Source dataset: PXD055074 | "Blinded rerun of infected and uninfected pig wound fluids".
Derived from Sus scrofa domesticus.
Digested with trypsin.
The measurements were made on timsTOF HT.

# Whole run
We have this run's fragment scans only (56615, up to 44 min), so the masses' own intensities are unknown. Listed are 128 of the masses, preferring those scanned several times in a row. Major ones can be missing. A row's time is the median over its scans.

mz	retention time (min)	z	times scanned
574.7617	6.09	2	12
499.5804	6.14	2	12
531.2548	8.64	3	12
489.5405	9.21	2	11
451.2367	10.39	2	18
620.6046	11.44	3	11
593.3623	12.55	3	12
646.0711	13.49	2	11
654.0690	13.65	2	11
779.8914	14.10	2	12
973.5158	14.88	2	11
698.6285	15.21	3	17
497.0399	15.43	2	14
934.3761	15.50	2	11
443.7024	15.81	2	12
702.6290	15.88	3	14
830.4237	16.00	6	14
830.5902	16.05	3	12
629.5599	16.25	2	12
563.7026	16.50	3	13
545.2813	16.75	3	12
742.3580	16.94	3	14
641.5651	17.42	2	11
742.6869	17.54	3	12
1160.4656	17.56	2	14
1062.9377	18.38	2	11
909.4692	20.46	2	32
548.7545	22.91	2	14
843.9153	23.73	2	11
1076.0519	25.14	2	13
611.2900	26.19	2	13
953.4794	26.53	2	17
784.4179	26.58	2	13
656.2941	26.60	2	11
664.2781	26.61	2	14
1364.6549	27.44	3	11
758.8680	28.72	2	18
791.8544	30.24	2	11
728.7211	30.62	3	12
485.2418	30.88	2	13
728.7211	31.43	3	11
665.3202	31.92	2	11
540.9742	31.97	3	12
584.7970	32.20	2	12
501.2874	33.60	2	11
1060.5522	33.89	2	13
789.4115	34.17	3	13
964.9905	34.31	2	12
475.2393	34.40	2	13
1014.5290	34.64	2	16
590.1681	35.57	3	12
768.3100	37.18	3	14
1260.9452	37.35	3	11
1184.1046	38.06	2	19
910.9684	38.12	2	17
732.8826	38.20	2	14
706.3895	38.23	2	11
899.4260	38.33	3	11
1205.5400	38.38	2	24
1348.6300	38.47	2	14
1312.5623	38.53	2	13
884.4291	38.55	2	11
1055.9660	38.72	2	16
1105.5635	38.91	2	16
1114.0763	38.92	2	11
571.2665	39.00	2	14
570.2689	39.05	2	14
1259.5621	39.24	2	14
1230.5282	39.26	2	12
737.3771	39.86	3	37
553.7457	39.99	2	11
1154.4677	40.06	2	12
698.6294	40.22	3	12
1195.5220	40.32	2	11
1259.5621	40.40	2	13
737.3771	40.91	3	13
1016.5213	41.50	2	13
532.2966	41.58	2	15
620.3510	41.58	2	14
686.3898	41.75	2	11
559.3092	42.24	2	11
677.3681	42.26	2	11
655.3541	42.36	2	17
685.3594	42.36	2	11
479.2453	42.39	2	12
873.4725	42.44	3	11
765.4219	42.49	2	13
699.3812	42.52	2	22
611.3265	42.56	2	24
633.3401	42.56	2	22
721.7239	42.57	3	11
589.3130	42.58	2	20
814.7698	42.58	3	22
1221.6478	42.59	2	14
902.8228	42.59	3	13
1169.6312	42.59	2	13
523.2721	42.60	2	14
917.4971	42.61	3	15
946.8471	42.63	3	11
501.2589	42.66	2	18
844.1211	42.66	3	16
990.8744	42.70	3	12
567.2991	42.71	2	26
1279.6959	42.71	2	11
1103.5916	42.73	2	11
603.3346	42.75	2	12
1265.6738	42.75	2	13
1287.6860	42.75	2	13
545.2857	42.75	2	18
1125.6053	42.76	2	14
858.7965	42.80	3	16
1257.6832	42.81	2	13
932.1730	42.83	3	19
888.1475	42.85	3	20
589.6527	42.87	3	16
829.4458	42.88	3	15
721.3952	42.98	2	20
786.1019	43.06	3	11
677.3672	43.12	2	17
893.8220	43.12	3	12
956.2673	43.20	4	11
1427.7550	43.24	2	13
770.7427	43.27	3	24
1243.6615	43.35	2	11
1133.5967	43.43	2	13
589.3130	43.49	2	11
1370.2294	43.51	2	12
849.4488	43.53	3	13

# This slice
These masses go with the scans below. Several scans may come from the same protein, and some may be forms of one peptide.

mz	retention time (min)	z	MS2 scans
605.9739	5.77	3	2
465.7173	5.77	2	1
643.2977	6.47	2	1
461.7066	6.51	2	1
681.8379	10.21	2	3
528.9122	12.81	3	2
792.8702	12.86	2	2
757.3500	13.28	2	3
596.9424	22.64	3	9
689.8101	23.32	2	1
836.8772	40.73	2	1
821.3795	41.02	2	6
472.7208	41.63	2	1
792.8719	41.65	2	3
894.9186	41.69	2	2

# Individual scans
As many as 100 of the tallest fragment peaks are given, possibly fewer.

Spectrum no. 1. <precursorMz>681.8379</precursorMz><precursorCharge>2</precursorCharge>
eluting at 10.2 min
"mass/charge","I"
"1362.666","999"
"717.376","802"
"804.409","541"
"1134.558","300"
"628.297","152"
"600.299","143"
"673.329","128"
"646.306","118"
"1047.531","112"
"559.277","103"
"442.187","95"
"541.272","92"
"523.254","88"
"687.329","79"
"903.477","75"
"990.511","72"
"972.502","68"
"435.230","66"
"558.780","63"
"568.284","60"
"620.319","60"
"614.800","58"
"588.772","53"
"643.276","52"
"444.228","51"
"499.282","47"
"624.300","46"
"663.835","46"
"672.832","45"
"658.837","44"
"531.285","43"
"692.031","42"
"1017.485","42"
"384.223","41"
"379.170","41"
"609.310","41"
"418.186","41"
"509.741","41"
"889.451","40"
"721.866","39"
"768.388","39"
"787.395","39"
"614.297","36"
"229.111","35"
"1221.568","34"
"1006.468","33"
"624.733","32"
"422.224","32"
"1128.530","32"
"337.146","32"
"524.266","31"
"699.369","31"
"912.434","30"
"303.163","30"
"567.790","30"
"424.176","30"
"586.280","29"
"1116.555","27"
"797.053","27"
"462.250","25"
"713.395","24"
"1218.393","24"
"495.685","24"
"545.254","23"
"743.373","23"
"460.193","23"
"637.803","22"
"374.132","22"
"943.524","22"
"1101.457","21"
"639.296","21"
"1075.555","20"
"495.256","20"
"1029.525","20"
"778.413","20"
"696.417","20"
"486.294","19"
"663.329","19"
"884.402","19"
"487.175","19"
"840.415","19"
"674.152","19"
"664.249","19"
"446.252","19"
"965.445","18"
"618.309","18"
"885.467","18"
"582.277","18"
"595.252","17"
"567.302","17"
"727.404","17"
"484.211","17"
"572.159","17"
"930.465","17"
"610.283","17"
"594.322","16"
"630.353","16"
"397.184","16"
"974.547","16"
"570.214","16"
Peptide: EVSGSVSPGTKSEV
Match confidence: near certain
Source protein: Fibrinogen alpha chain (A0A8D1JIP8)
Interpreted peaks:
384.223 → internal PGTK
442.187 → b5-H2O
462.250 → y4
524.266 → y11^2+
541.272 → b6-H2O
558.780 → b12^2+
559.277 → b6
567.790 → y12^2+
600.299 → internal PGTKSE
614.297 → b13-H2O^2+
614.800 → b13-NH3^2+
618.309 → a7
620.319 → y6
628.297 → b7-H2O
646.306 → b7
672.832 → p-H2O^2+
673.329 → p-NH3^2+
699.369 → y7-H2O
717.376 → y7
787.395 → y8-NH3
804.409 → y8
885.467 → y9-H2O
903.477 → y9
972.502 → y10-H2O
990.511 → y10
1029.525 → b11
1047.531 → y11
1116.555 → b12
1134.558 → y12
1362.666 → p

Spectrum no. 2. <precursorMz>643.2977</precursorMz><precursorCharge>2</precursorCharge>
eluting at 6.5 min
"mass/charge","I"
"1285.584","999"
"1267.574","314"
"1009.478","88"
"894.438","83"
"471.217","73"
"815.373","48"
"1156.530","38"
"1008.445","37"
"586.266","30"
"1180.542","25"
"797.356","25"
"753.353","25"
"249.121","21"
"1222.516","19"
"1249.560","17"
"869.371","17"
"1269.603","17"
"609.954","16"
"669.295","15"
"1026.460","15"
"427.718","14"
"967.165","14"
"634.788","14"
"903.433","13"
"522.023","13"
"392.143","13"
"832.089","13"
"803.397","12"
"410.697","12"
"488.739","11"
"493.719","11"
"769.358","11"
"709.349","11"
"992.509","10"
Peptide: EFDGKTHPGGPGS
Match confidence: near certain
Source protein: Fibrinogen alpha chain (A0A8D1JIP8)
Interpreted peaks:
249.121 → a2
392.143 → b3
410.697 → y9-NH3^2+
471.217 → y6
797.356 → b7-H2O
815.373 → b7
894.438 → y10
1008.445 → b10-H2O
1026.460 → b10
1156.530 → y12
1180.542 → b12

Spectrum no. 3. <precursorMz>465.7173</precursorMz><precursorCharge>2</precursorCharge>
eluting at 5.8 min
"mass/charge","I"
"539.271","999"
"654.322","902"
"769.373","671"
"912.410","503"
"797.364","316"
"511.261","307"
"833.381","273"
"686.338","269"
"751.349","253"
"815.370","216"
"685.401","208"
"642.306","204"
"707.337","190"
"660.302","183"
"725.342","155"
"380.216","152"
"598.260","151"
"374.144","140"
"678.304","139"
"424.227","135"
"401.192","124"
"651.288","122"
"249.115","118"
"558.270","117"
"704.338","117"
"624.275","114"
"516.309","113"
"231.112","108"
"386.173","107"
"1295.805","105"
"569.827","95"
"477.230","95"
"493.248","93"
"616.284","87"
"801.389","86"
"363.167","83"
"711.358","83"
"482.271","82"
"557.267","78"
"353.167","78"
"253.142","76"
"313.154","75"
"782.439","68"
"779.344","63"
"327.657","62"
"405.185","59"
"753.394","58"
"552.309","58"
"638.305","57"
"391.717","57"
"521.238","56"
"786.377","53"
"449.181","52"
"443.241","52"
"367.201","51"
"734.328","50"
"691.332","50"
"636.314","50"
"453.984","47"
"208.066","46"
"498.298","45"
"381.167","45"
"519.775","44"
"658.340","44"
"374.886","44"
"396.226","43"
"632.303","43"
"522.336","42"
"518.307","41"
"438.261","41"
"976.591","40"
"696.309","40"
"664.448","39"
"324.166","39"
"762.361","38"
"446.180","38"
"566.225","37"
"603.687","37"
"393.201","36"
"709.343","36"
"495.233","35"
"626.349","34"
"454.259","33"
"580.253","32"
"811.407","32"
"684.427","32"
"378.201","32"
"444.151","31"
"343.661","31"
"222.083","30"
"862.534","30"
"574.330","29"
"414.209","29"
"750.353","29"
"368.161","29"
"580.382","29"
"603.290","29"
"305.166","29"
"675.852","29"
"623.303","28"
Peptide: EFDGKTHP
Match confidence: near certain
Source protein: Fibrinogen alpha chain (A0A8D1JIP8)
Interpreted peaks:
401.192 → y7^2+
482.271 → y4
636.314 → y6-H2O
654.322 → y6
660.302 → b6-H2O
678.304 → b6
797.364 → b7-H2O
801.389 → y7
815.370 → b7

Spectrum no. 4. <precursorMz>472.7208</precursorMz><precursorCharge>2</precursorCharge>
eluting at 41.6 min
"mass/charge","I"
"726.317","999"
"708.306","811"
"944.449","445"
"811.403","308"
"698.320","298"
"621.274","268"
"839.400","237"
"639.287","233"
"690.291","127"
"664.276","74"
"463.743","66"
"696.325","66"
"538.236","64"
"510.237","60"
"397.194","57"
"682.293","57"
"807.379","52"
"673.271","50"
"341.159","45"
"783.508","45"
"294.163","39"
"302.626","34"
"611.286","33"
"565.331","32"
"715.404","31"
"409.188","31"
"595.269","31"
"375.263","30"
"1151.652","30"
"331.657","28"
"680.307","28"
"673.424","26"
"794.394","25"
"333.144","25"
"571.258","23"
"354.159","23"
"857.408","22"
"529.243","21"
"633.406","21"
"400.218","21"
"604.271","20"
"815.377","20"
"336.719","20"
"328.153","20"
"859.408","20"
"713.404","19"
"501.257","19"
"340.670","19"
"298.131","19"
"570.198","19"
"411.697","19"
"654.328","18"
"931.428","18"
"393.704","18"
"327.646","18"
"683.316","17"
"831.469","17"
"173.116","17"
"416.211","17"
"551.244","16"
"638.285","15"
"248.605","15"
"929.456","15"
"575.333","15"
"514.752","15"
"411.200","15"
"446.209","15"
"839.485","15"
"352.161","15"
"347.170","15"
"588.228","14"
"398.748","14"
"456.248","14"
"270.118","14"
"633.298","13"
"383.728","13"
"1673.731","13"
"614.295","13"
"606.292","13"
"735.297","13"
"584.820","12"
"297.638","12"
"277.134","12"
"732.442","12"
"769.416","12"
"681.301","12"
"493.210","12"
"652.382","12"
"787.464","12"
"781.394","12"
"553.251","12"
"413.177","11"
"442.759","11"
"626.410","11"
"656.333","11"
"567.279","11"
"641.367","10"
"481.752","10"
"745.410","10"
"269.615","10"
Peptide: HRDETSLS
Match confidence: near certain
Source protein: Fibrinogen alpha chain (A0A8D1JIP8)
Interpreted peaks:
294.163 → b2
409.188 → b3
411.200 → b7-H2O^2+
411.697 → b7-NH3^2+
538.236 → b4
611.286 → a5
621.274 → b5-H2O
639.287 → b5
698.320 → a6
708.306 → b6-H2O
726.317 → b6
807.379 → y7
811.403 → a7
839.400 → b7

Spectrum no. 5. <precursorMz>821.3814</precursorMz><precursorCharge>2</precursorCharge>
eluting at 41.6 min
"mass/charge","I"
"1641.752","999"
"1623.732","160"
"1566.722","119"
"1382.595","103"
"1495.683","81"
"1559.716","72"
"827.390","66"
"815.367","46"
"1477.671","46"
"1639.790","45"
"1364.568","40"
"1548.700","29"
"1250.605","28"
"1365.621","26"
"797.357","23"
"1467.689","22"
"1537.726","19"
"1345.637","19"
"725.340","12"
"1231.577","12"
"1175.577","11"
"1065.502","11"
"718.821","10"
Compared with scan 2, the neutral mass is about 356.17 Da heavier. Shared peaks include that scan's b7. Moved by the same mass: that scan's y6 to 827.390 (y10 here), y10 to 1250.605 (y14 here).
Peptide: EFDGKTHPGGPGSDLAG
Match confidence: very likely
Source protein: Fibrinogen alpha chain (A0A8D1JIP8)
Interpreted peaks:
797.357 → b7-H2O
815.367 → b7
827.390 → y10
1065.502 → y12
1175.577 → y13-H2O
1250.605 → y14
1364.568 → b14-H2O
1365.621 → y15
1382.595 → b14
1467.689 → a15
1477.671 → b15-H2O
1495.683 → b15
1548.700 → b16-H2O
1566.722 → b16
1641.752 → p

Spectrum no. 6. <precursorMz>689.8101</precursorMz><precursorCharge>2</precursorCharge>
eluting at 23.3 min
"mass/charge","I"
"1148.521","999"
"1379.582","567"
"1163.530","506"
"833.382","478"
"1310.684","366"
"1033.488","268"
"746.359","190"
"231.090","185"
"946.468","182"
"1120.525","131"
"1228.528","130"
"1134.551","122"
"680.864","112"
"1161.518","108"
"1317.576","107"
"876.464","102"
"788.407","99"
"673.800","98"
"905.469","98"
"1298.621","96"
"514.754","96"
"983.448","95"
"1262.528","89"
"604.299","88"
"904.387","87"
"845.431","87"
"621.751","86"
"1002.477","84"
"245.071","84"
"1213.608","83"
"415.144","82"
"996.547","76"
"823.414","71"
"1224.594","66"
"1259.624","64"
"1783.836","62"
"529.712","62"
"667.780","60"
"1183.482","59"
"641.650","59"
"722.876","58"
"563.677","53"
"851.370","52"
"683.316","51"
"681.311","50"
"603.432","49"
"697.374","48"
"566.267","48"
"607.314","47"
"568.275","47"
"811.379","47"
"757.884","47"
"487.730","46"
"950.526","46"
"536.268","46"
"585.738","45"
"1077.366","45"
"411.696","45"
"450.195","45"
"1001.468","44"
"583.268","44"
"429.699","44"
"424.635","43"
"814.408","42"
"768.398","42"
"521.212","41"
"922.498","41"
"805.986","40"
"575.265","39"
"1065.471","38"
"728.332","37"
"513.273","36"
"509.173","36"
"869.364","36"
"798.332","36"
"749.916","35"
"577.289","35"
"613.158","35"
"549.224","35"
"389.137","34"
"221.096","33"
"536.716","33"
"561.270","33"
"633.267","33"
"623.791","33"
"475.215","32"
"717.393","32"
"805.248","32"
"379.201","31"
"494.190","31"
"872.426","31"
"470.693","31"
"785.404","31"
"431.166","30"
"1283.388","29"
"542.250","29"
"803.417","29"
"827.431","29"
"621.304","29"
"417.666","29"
Peptide: DETSLSRDPFPD
Match confidence: near certain
Source protein: Fibrinogen alpha chain (A0A8D1JIP8)
Interpreted peaks:
415.144 → b4-H2O
475.215 → y4
623.791 → y11-NH3^2+
633.267 → b6
728.332 → y6-H2O
746.359 → y6
833.382 → y7
904.387 → b8
946.468 → y8
983.448 → b9-H2O
1001.468 → b9
1033.488 → y9
1120.525 → a10
1134.551 → y10
1148.521 → b10
1228.528 → b11-NH3

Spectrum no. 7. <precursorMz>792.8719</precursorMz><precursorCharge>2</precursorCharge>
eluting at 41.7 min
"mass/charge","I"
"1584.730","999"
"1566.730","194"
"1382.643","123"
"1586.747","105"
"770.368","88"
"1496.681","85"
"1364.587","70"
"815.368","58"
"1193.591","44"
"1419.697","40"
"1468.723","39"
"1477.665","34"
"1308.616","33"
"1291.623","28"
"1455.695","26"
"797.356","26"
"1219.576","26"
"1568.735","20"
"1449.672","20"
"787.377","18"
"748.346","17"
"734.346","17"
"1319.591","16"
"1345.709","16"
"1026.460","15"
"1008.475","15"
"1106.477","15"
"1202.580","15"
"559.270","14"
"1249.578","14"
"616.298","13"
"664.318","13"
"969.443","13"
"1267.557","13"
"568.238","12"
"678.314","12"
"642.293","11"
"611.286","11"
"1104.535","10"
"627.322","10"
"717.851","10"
Compared with scan 5, this peptide measures about 57.02 Da lighter. The peaks in common include that scan's b7. Moved by the same mass: scan 5's y10 to 770.368 (y9 here), y12 to 1008.475 (y11 here), y14 to 1193.591 (y13 here), y15 to 1308.616 (y14 here).
Peptide: EFDGKTHPGGPGSDLA
Match confidence: near certain
Source protein: Fibrinogen alpha chain (A0A8D1JIP8)
Interpreted peaks:
559.270 → y6
616.298 → y7
678.314 → b6
748.346 → b15^2+
770.368 → y9
787.377 → a7
797.356 → b7-H2O
815.368 → b7
969.443 → b9
1008.475 → y11
1026.460 → b10
1106.477 → b11-NH3
1193.591 → y13
1249.578 → b13-H2O
1267.557 → b13
1308.616 → y14
1364.587 → b14-H2O
1455.695 → y15
1477.665 → b15-H2O
1584.730 → p

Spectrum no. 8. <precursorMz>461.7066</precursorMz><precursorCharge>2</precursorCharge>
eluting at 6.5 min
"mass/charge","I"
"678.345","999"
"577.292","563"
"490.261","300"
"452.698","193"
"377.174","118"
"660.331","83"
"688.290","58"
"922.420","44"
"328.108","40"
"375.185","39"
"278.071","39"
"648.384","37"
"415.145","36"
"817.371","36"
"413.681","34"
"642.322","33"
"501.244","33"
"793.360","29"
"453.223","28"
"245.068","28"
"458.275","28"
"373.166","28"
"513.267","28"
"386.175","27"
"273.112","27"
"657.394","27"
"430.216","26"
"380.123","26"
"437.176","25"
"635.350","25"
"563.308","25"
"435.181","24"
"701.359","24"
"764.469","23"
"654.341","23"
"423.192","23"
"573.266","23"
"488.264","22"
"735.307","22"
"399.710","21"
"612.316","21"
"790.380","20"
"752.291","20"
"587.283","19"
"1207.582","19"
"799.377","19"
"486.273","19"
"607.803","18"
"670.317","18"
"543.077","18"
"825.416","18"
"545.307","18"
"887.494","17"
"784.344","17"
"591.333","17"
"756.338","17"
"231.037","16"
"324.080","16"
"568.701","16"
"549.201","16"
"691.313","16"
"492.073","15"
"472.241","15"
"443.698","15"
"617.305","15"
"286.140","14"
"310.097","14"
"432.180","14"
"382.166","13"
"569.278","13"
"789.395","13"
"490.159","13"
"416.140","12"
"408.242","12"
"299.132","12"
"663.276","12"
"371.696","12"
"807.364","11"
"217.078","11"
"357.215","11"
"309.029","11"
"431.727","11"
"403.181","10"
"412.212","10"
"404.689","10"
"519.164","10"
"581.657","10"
Relative to scan 6, this peptide measures about 456.21 Da lighter. Shifted by that mass: scan 6's y7 to 377.174 (y3 here), y8 to 490.261 (y4 here), y9 to 577.292 (y5 here), y10 to 678.345 (y6 here).
Peptide: DETSLSRD
Match confidence: near certain
Source protein: Fibrinogen alpha chain (A0A8D1JIP8)
Interpreted peaks:
217.078 → a2
328.108 → b3-H2O
377.174 → y3
415.145 → b4-H2O
452.698 → p-H2O^2+
490.261 → y4
577.292 → y5
660.331 → y6-H2O
678.345 → y6

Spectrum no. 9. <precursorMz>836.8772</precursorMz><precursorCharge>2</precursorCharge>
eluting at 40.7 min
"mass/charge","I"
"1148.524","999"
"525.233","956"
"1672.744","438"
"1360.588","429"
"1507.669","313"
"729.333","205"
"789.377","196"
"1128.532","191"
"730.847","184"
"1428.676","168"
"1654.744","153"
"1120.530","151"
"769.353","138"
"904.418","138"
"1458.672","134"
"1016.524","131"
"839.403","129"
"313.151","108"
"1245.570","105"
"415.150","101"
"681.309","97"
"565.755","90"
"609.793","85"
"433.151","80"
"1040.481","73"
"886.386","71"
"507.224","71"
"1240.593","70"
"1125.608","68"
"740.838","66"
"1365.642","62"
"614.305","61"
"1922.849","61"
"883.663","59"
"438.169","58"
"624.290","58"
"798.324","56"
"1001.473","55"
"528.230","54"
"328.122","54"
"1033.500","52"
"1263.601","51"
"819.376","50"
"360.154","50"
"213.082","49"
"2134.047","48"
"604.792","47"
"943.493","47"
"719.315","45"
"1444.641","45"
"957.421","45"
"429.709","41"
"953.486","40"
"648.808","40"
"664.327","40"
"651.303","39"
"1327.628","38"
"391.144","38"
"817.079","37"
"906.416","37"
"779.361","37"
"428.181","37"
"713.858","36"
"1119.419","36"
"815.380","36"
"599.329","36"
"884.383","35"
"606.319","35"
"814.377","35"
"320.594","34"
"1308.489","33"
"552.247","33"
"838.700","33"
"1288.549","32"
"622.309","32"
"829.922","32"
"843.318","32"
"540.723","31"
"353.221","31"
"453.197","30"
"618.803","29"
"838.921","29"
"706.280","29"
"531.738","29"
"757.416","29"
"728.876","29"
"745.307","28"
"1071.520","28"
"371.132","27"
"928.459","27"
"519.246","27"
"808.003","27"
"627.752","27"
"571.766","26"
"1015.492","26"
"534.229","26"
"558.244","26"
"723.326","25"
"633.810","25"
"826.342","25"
Against scan 6, this peptide measures about 294.13 Da heavier. Recurring here: that scan's b10. Moved by the same mass: scan 6's y4 to 769.353 (y6 here), y6 to 1040.481 (y8 here), y8 to 1240.593 (y10 here), y9 to 1327.628 (y11 here), y10 to 1428.676 (y12 here).
Peptide: DETSLSRDPFPDFF
Match confidence: near certain
Source protein: Fibrinogen alpha chain (A0A8D1JIP8)
Interpreted peaks:
313.151 → y2
360.154 → internal DPF
415.150 → b4-H2O
428.181 → y3
433.151 → b4
507.224 → y4-H2O
525.233 → y4
528.230 → b5-H2O
565.755 → b10-H2O^2+
664.327 → y11^2+
769.353 → y6
779.361 → y13^2+
789.377 → b7
884.383 → y7
886.386 → b8-H2O
1040.481 → y8
1120.530 → a10
1148.524 → b10
1240.593 → y10
1245.570 → b11
1327.628 → y11
1360.588 → b12
1428.676 → y12
1507.669 → b13
1672.744 → p

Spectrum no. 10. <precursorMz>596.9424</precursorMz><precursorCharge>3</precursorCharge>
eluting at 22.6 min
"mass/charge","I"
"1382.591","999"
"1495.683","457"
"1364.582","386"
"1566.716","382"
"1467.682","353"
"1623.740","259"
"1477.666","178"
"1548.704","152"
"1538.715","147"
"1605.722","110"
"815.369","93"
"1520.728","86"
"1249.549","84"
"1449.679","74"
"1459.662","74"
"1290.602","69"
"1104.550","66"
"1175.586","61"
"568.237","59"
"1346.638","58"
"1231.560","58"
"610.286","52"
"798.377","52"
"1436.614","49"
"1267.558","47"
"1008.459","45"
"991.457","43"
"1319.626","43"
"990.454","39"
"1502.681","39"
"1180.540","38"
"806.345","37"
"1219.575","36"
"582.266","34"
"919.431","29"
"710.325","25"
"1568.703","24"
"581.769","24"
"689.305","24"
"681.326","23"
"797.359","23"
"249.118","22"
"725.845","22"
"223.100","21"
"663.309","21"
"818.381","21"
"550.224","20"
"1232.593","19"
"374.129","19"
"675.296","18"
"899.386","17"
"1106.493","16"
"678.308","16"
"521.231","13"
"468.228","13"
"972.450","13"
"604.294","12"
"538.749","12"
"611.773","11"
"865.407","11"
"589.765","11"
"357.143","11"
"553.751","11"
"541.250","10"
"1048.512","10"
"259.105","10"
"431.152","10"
Against scan 5, the neutral mass is about 147.06 Da heavier. The peaks in common include that scan's b7, b14, b15 and b16.
Peptide: EFDGKTHPGGPGSDLAGF
Match confidence: likely
Source protein: Fibrinogen alpha chain (A0A8D1JIP8), if the peptide is right
Interpreted peaks:
259.105 → b2-H2O
357.143 → internal PGSD
374.129 → b3-H2O
431.152 → b4-H2O
553.751 → b11-NH3^2+
581.769 → b12-H2O^2+
582.266 → b12-NH3^2+
678.308 → b6
797.359 → b7-H2O
815.369 → b7
1008.459 → b10-H2O
1106.493 → b11-NH3
1180.540 → b12
1249.549 → b13-H2O
1267.558 → b13
1364.582 → b14-H2O
1382.591 → b14
1467.682 → a15
1477.666 → b15-H2O
1495.683 → b15
1538.715 → a16
1548.704 → b16-H2O
1566.716 → b16
1605.722 → b17-H2O
1623.740 → b17

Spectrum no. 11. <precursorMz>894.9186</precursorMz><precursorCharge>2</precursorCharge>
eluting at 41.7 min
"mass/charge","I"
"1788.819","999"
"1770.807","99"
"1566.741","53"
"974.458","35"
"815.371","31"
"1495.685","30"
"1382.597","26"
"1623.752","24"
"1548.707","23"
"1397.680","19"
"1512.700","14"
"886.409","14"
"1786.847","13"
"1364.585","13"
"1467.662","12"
Against scan 5, this peptide measures about 147.07 Da heavier. Recurring here: that scan's b7, b14 and b15. Shifted by that mass: that scan's y10 to 974.458 (y11 here), y14 to 1397.680 (y15 here), y15 to 1512.700 (y16 here).
Peptide: EFDGKTHPGGPGSDLAGF
Match confidence: very likely
Source protein: Fibrinogen alpha chain (A0A8D1JIP8)
Interpreted peaks:
815.371 → b7
886.409 → p-NH3^2+
974.458 → y11
1364.585 → b14-H2O
1382.597 → b14
1397.680 → y15
1495.685 → b15
1512.700 → y16
1548.707 → b16-H2O
1623.752 → b17
1788.819 → p

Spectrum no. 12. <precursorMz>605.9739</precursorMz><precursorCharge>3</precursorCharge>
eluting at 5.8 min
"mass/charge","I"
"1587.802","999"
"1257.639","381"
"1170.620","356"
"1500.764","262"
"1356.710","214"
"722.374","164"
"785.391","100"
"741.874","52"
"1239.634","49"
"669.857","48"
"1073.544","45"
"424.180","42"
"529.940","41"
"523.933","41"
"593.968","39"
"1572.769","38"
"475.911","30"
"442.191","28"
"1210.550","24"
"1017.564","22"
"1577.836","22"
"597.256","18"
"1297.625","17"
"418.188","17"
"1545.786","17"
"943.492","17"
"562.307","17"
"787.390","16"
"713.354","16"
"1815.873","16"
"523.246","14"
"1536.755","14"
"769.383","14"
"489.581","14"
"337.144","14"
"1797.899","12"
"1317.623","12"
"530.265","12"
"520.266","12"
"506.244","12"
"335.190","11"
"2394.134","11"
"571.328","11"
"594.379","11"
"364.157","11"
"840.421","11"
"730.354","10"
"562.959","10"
Relative to scan 1, the neutral mass is about 453.24 Da heavier. Shifted by that mass: scan 1's y6 to 1073.544 (y10 here), y7 to 1170.620 (y11 here), y8 to 1257.639 (y12 here), y9 to 1356.710 (y13 here), y11 to 1500.764 (y15 here).
Peptide: EVSGSVSPGTKSEVHTSK
Match confidence: near certain
Source protein: Fibrinogen alpha chain (A0A8D1JIP8)
Interpreted peaks:
335.190 → y3
442.191 → b5-H2O
529.940 → y16^3+
562.959 → y17^3+
571.328 → y5
669.857 → y13-H2O^2+
722.374 → y14^2+
741.874 → y15-H2O^2+
769.383 → y7-H2O
785.391 → y16-H2O^2+
787.390 → y7
1073.544 → y10
1170.620 → y11
1239.634 → y12-H2O
1257.639 → y12
1356.710 → y13
1500.764 → y15
1587.802 → y16

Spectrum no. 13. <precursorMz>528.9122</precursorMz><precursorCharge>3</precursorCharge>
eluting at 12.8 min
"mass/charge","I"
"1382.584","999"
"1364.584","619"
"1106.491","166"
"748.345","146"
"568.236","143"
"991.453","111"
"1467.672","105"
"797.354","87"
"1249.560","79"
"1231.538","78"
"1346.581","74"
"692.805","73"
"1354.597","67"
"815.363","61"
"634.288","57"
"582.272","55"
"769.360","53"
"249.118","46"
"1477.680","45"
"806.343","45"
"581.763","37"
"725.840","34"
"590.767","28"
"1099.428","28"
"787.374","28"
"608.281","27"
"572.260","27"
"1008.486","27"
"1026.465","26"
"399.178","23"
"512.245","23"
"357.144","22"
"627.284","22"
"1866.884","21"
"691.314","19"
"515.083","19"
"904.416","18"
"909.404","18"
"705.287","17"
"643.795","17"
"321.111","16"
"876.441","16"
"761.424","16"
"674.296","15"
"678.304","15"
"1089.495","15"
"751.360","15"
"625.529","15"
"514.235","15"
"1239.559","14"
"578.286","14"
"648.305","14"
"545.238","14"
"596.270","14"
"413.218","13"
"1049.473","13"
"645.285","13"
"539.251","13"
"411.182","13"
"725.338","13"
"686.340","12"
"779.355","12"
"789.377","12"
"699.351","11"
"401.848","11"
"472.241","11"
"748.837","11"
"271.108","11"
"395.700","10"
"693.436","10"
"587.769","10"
The same neutral mass as scan 7, in a different charge state, but 29 min earlier. The peaks in common include scan 7's b6, b7, b10, b15^2+ and y11.
Peptide: EFDGKTHPGGPGSDLA
Match confidence: near certain
Source protein: Fibrinogen alpha chain (A0A8D1JIP8)
Interpreted peaks:
399.178 → b7-H2O^2+
581.763 → b12-H2O^2+
590.767 → b12^2+
634.288 → b13^2+
678.304 → b6
748.345 → b15^2+
787.374 → a7
797.354 → b7-H2O
815.363 → b7
1008.486 → y11
1026.465 → b10
1106.491 → b11-NH3
1249.560 → b13-H2O
1354.597 → a14
1364.584 → b14-H2O
1382.584 → b14
1477.680 → b15-H2O

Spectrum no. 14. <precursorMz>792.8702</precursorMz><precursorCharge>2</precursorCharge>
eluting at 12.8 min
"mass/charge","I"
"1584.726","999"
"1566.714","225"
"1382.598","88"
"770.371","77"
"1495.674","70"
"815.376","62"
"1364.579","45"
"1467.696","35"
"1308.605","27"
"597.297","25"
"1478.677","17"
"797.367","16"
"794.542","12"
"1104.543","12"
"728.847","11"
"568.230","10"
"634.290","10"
The same precursor as scan 7, but 29 min earlier. Recurring here: scan 7's b7, y9 and y14.
Peptide: EFDGKTHPGGPGSDLA
Match confidence: very likely
Source protein: Fibrinogen alpha chain (A0A8D1JIP8)
Interpreted peaks:
597.297 → y13^2+
634.290 → b13^2+
770.371 → y9
797.367 → b7-H2O
815.376 → b7
1308.605 → y14
1364.579 → b14-H2O
1382.598 → b14
1467.696 → a15
1478.677 → b15-NH3
1495.674 → b15
1584.726 → p

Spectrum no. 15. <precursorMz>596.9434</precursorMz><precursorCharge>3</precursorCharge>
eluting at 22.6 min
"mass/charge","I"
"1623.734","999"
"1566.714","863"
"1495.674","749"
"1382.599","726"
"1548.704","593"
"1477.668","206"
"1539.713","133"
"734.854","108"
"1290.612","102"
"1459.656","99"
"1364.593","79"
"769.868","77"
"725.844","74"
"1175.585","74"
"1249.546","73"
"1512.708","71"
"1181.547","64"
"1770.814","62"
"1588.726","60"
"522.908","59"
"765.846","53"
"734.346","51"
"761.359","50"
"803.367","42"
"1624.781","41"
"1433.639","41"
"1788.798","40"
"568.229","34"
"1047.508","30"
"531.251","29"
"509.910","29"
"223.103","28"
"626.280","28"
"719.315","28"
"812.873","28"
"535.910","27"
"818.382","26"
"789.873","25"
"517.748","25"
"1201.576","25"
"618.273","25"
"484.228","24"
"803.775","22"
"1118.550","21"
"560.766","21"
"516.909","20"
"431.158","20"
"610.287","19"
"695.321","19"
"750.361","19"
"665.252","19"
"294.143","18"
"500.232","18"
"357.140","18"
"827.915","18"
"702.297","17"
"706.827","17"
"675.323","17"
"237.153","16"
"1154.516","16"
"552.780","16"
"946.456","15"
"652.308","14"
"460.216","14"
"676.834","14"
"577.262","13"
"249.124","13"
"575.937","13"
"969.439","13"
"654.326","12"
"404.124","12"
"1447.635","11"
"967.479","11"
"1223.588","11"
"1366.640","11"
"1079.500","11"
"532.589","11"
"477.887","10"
Peptide: unassigned

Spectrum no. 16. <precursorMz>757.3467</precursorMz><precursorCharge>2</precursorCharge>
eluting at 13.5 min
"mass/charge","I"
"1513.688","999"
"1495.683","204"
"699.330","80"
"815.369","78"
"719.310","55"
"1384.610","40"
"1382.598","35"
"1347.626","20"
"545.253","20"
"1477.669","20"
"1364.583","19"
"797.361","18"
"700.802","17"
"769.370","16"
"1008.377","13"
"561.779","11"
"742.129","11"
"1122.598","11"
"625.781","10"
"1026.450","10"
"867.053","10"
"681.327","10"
Relative to scan 13, the neutral mass is about 71.04 Da lighter. Recurring here: that scan's b7, b10 and b14.
Peptide: EFDGKTHPGGPGSDL
Match confidence: very likely
Source protein: Fibrinogen alpha chain (A0A8D1JIP8)
Interpreted peaks:
545.253 → y6
561.779 → y12^2+
625.781 → b13-NH3^2+
681.327 → y8-H2O
699.330 → y8
797.361 → b7-H2O
815.369 → b7
1026.450 → b10
1364.583 → b14-H2O
1382.598 → b14
1513.688 → p

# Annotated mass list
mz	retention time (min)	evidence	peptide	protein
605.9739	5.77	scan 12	EVSGSVSPGTKSEVHTSK	Fibrinogen alpha chain (A0A8D1JIP8)
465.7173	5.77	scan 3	EFDGKTHP	Fibrinogen alpha chain (A0A8D1JIP8)
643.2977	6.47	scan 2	EFDGKTHPGGPGS	Fibrinogen alpha chain (A0A8D1JIP8)
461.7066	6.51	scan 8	DETSLSRD	Fibrinogen alpha chain (A0A8D1JIP8)
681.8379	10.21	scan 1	EVSGSVSPGTKSEV	Fibrinogen alpha chain (A0A8D1JIP8)
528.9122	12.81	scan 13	EFDGKTHPGGPGSDLA	Fibrinogen alpha chain (A0A8D1JIP8)
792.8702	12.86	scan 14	EFDGKTHPGGPGSDLA	Fibrinogen alpha chain (A0A8D1JIP8)
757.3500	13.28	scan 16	EFDGKTHPGGPGSDL	Fibrinogen alpha chain (A0A8D1JIP8)
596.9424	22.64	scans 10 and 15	EFDGKTHPGGPGSDLAGF (uncertain)	Fibrinogen alpha chain (A0A8D1JIP8), if the peptide is right
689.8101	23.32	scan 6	DETSLSRDPFPD	Fibrinogen alpha chain (A0A8D1JIP8)
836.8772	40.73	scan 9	DETSLSRDPFPDFF	Fibrinogen alpha chain (A0A8D1JIP8)
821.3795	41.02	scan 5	EFDGKTHPGGPGSDLAG	Fibrinogen alpha chain (A0A8D1JIP8)
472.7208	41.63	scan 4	HRDETSLS	Fibrinogen alpha chain (A0A8D1JIP8)
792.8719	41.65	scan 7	EFDGKTHPGGPGSDLA	Fibrinogen alpha chain (A0A8D1JIP8)
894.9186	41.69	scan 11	EFDGKTHPGGPGSDLAGF	Fibrinogen alpha chain (A0A8D1JIP8)

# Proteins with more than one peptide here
- Scans 1, 2, 3, 4, 5, 6, 7, 8, 9, 11, 12, 13, 14 and 16: 12 peptides of Fibrinogen alpha chain (A0A8D1JIP8). These scans cover residues 480-497, 580-595 and 601-618 of its 923 residues. Scan 10 may belong here too.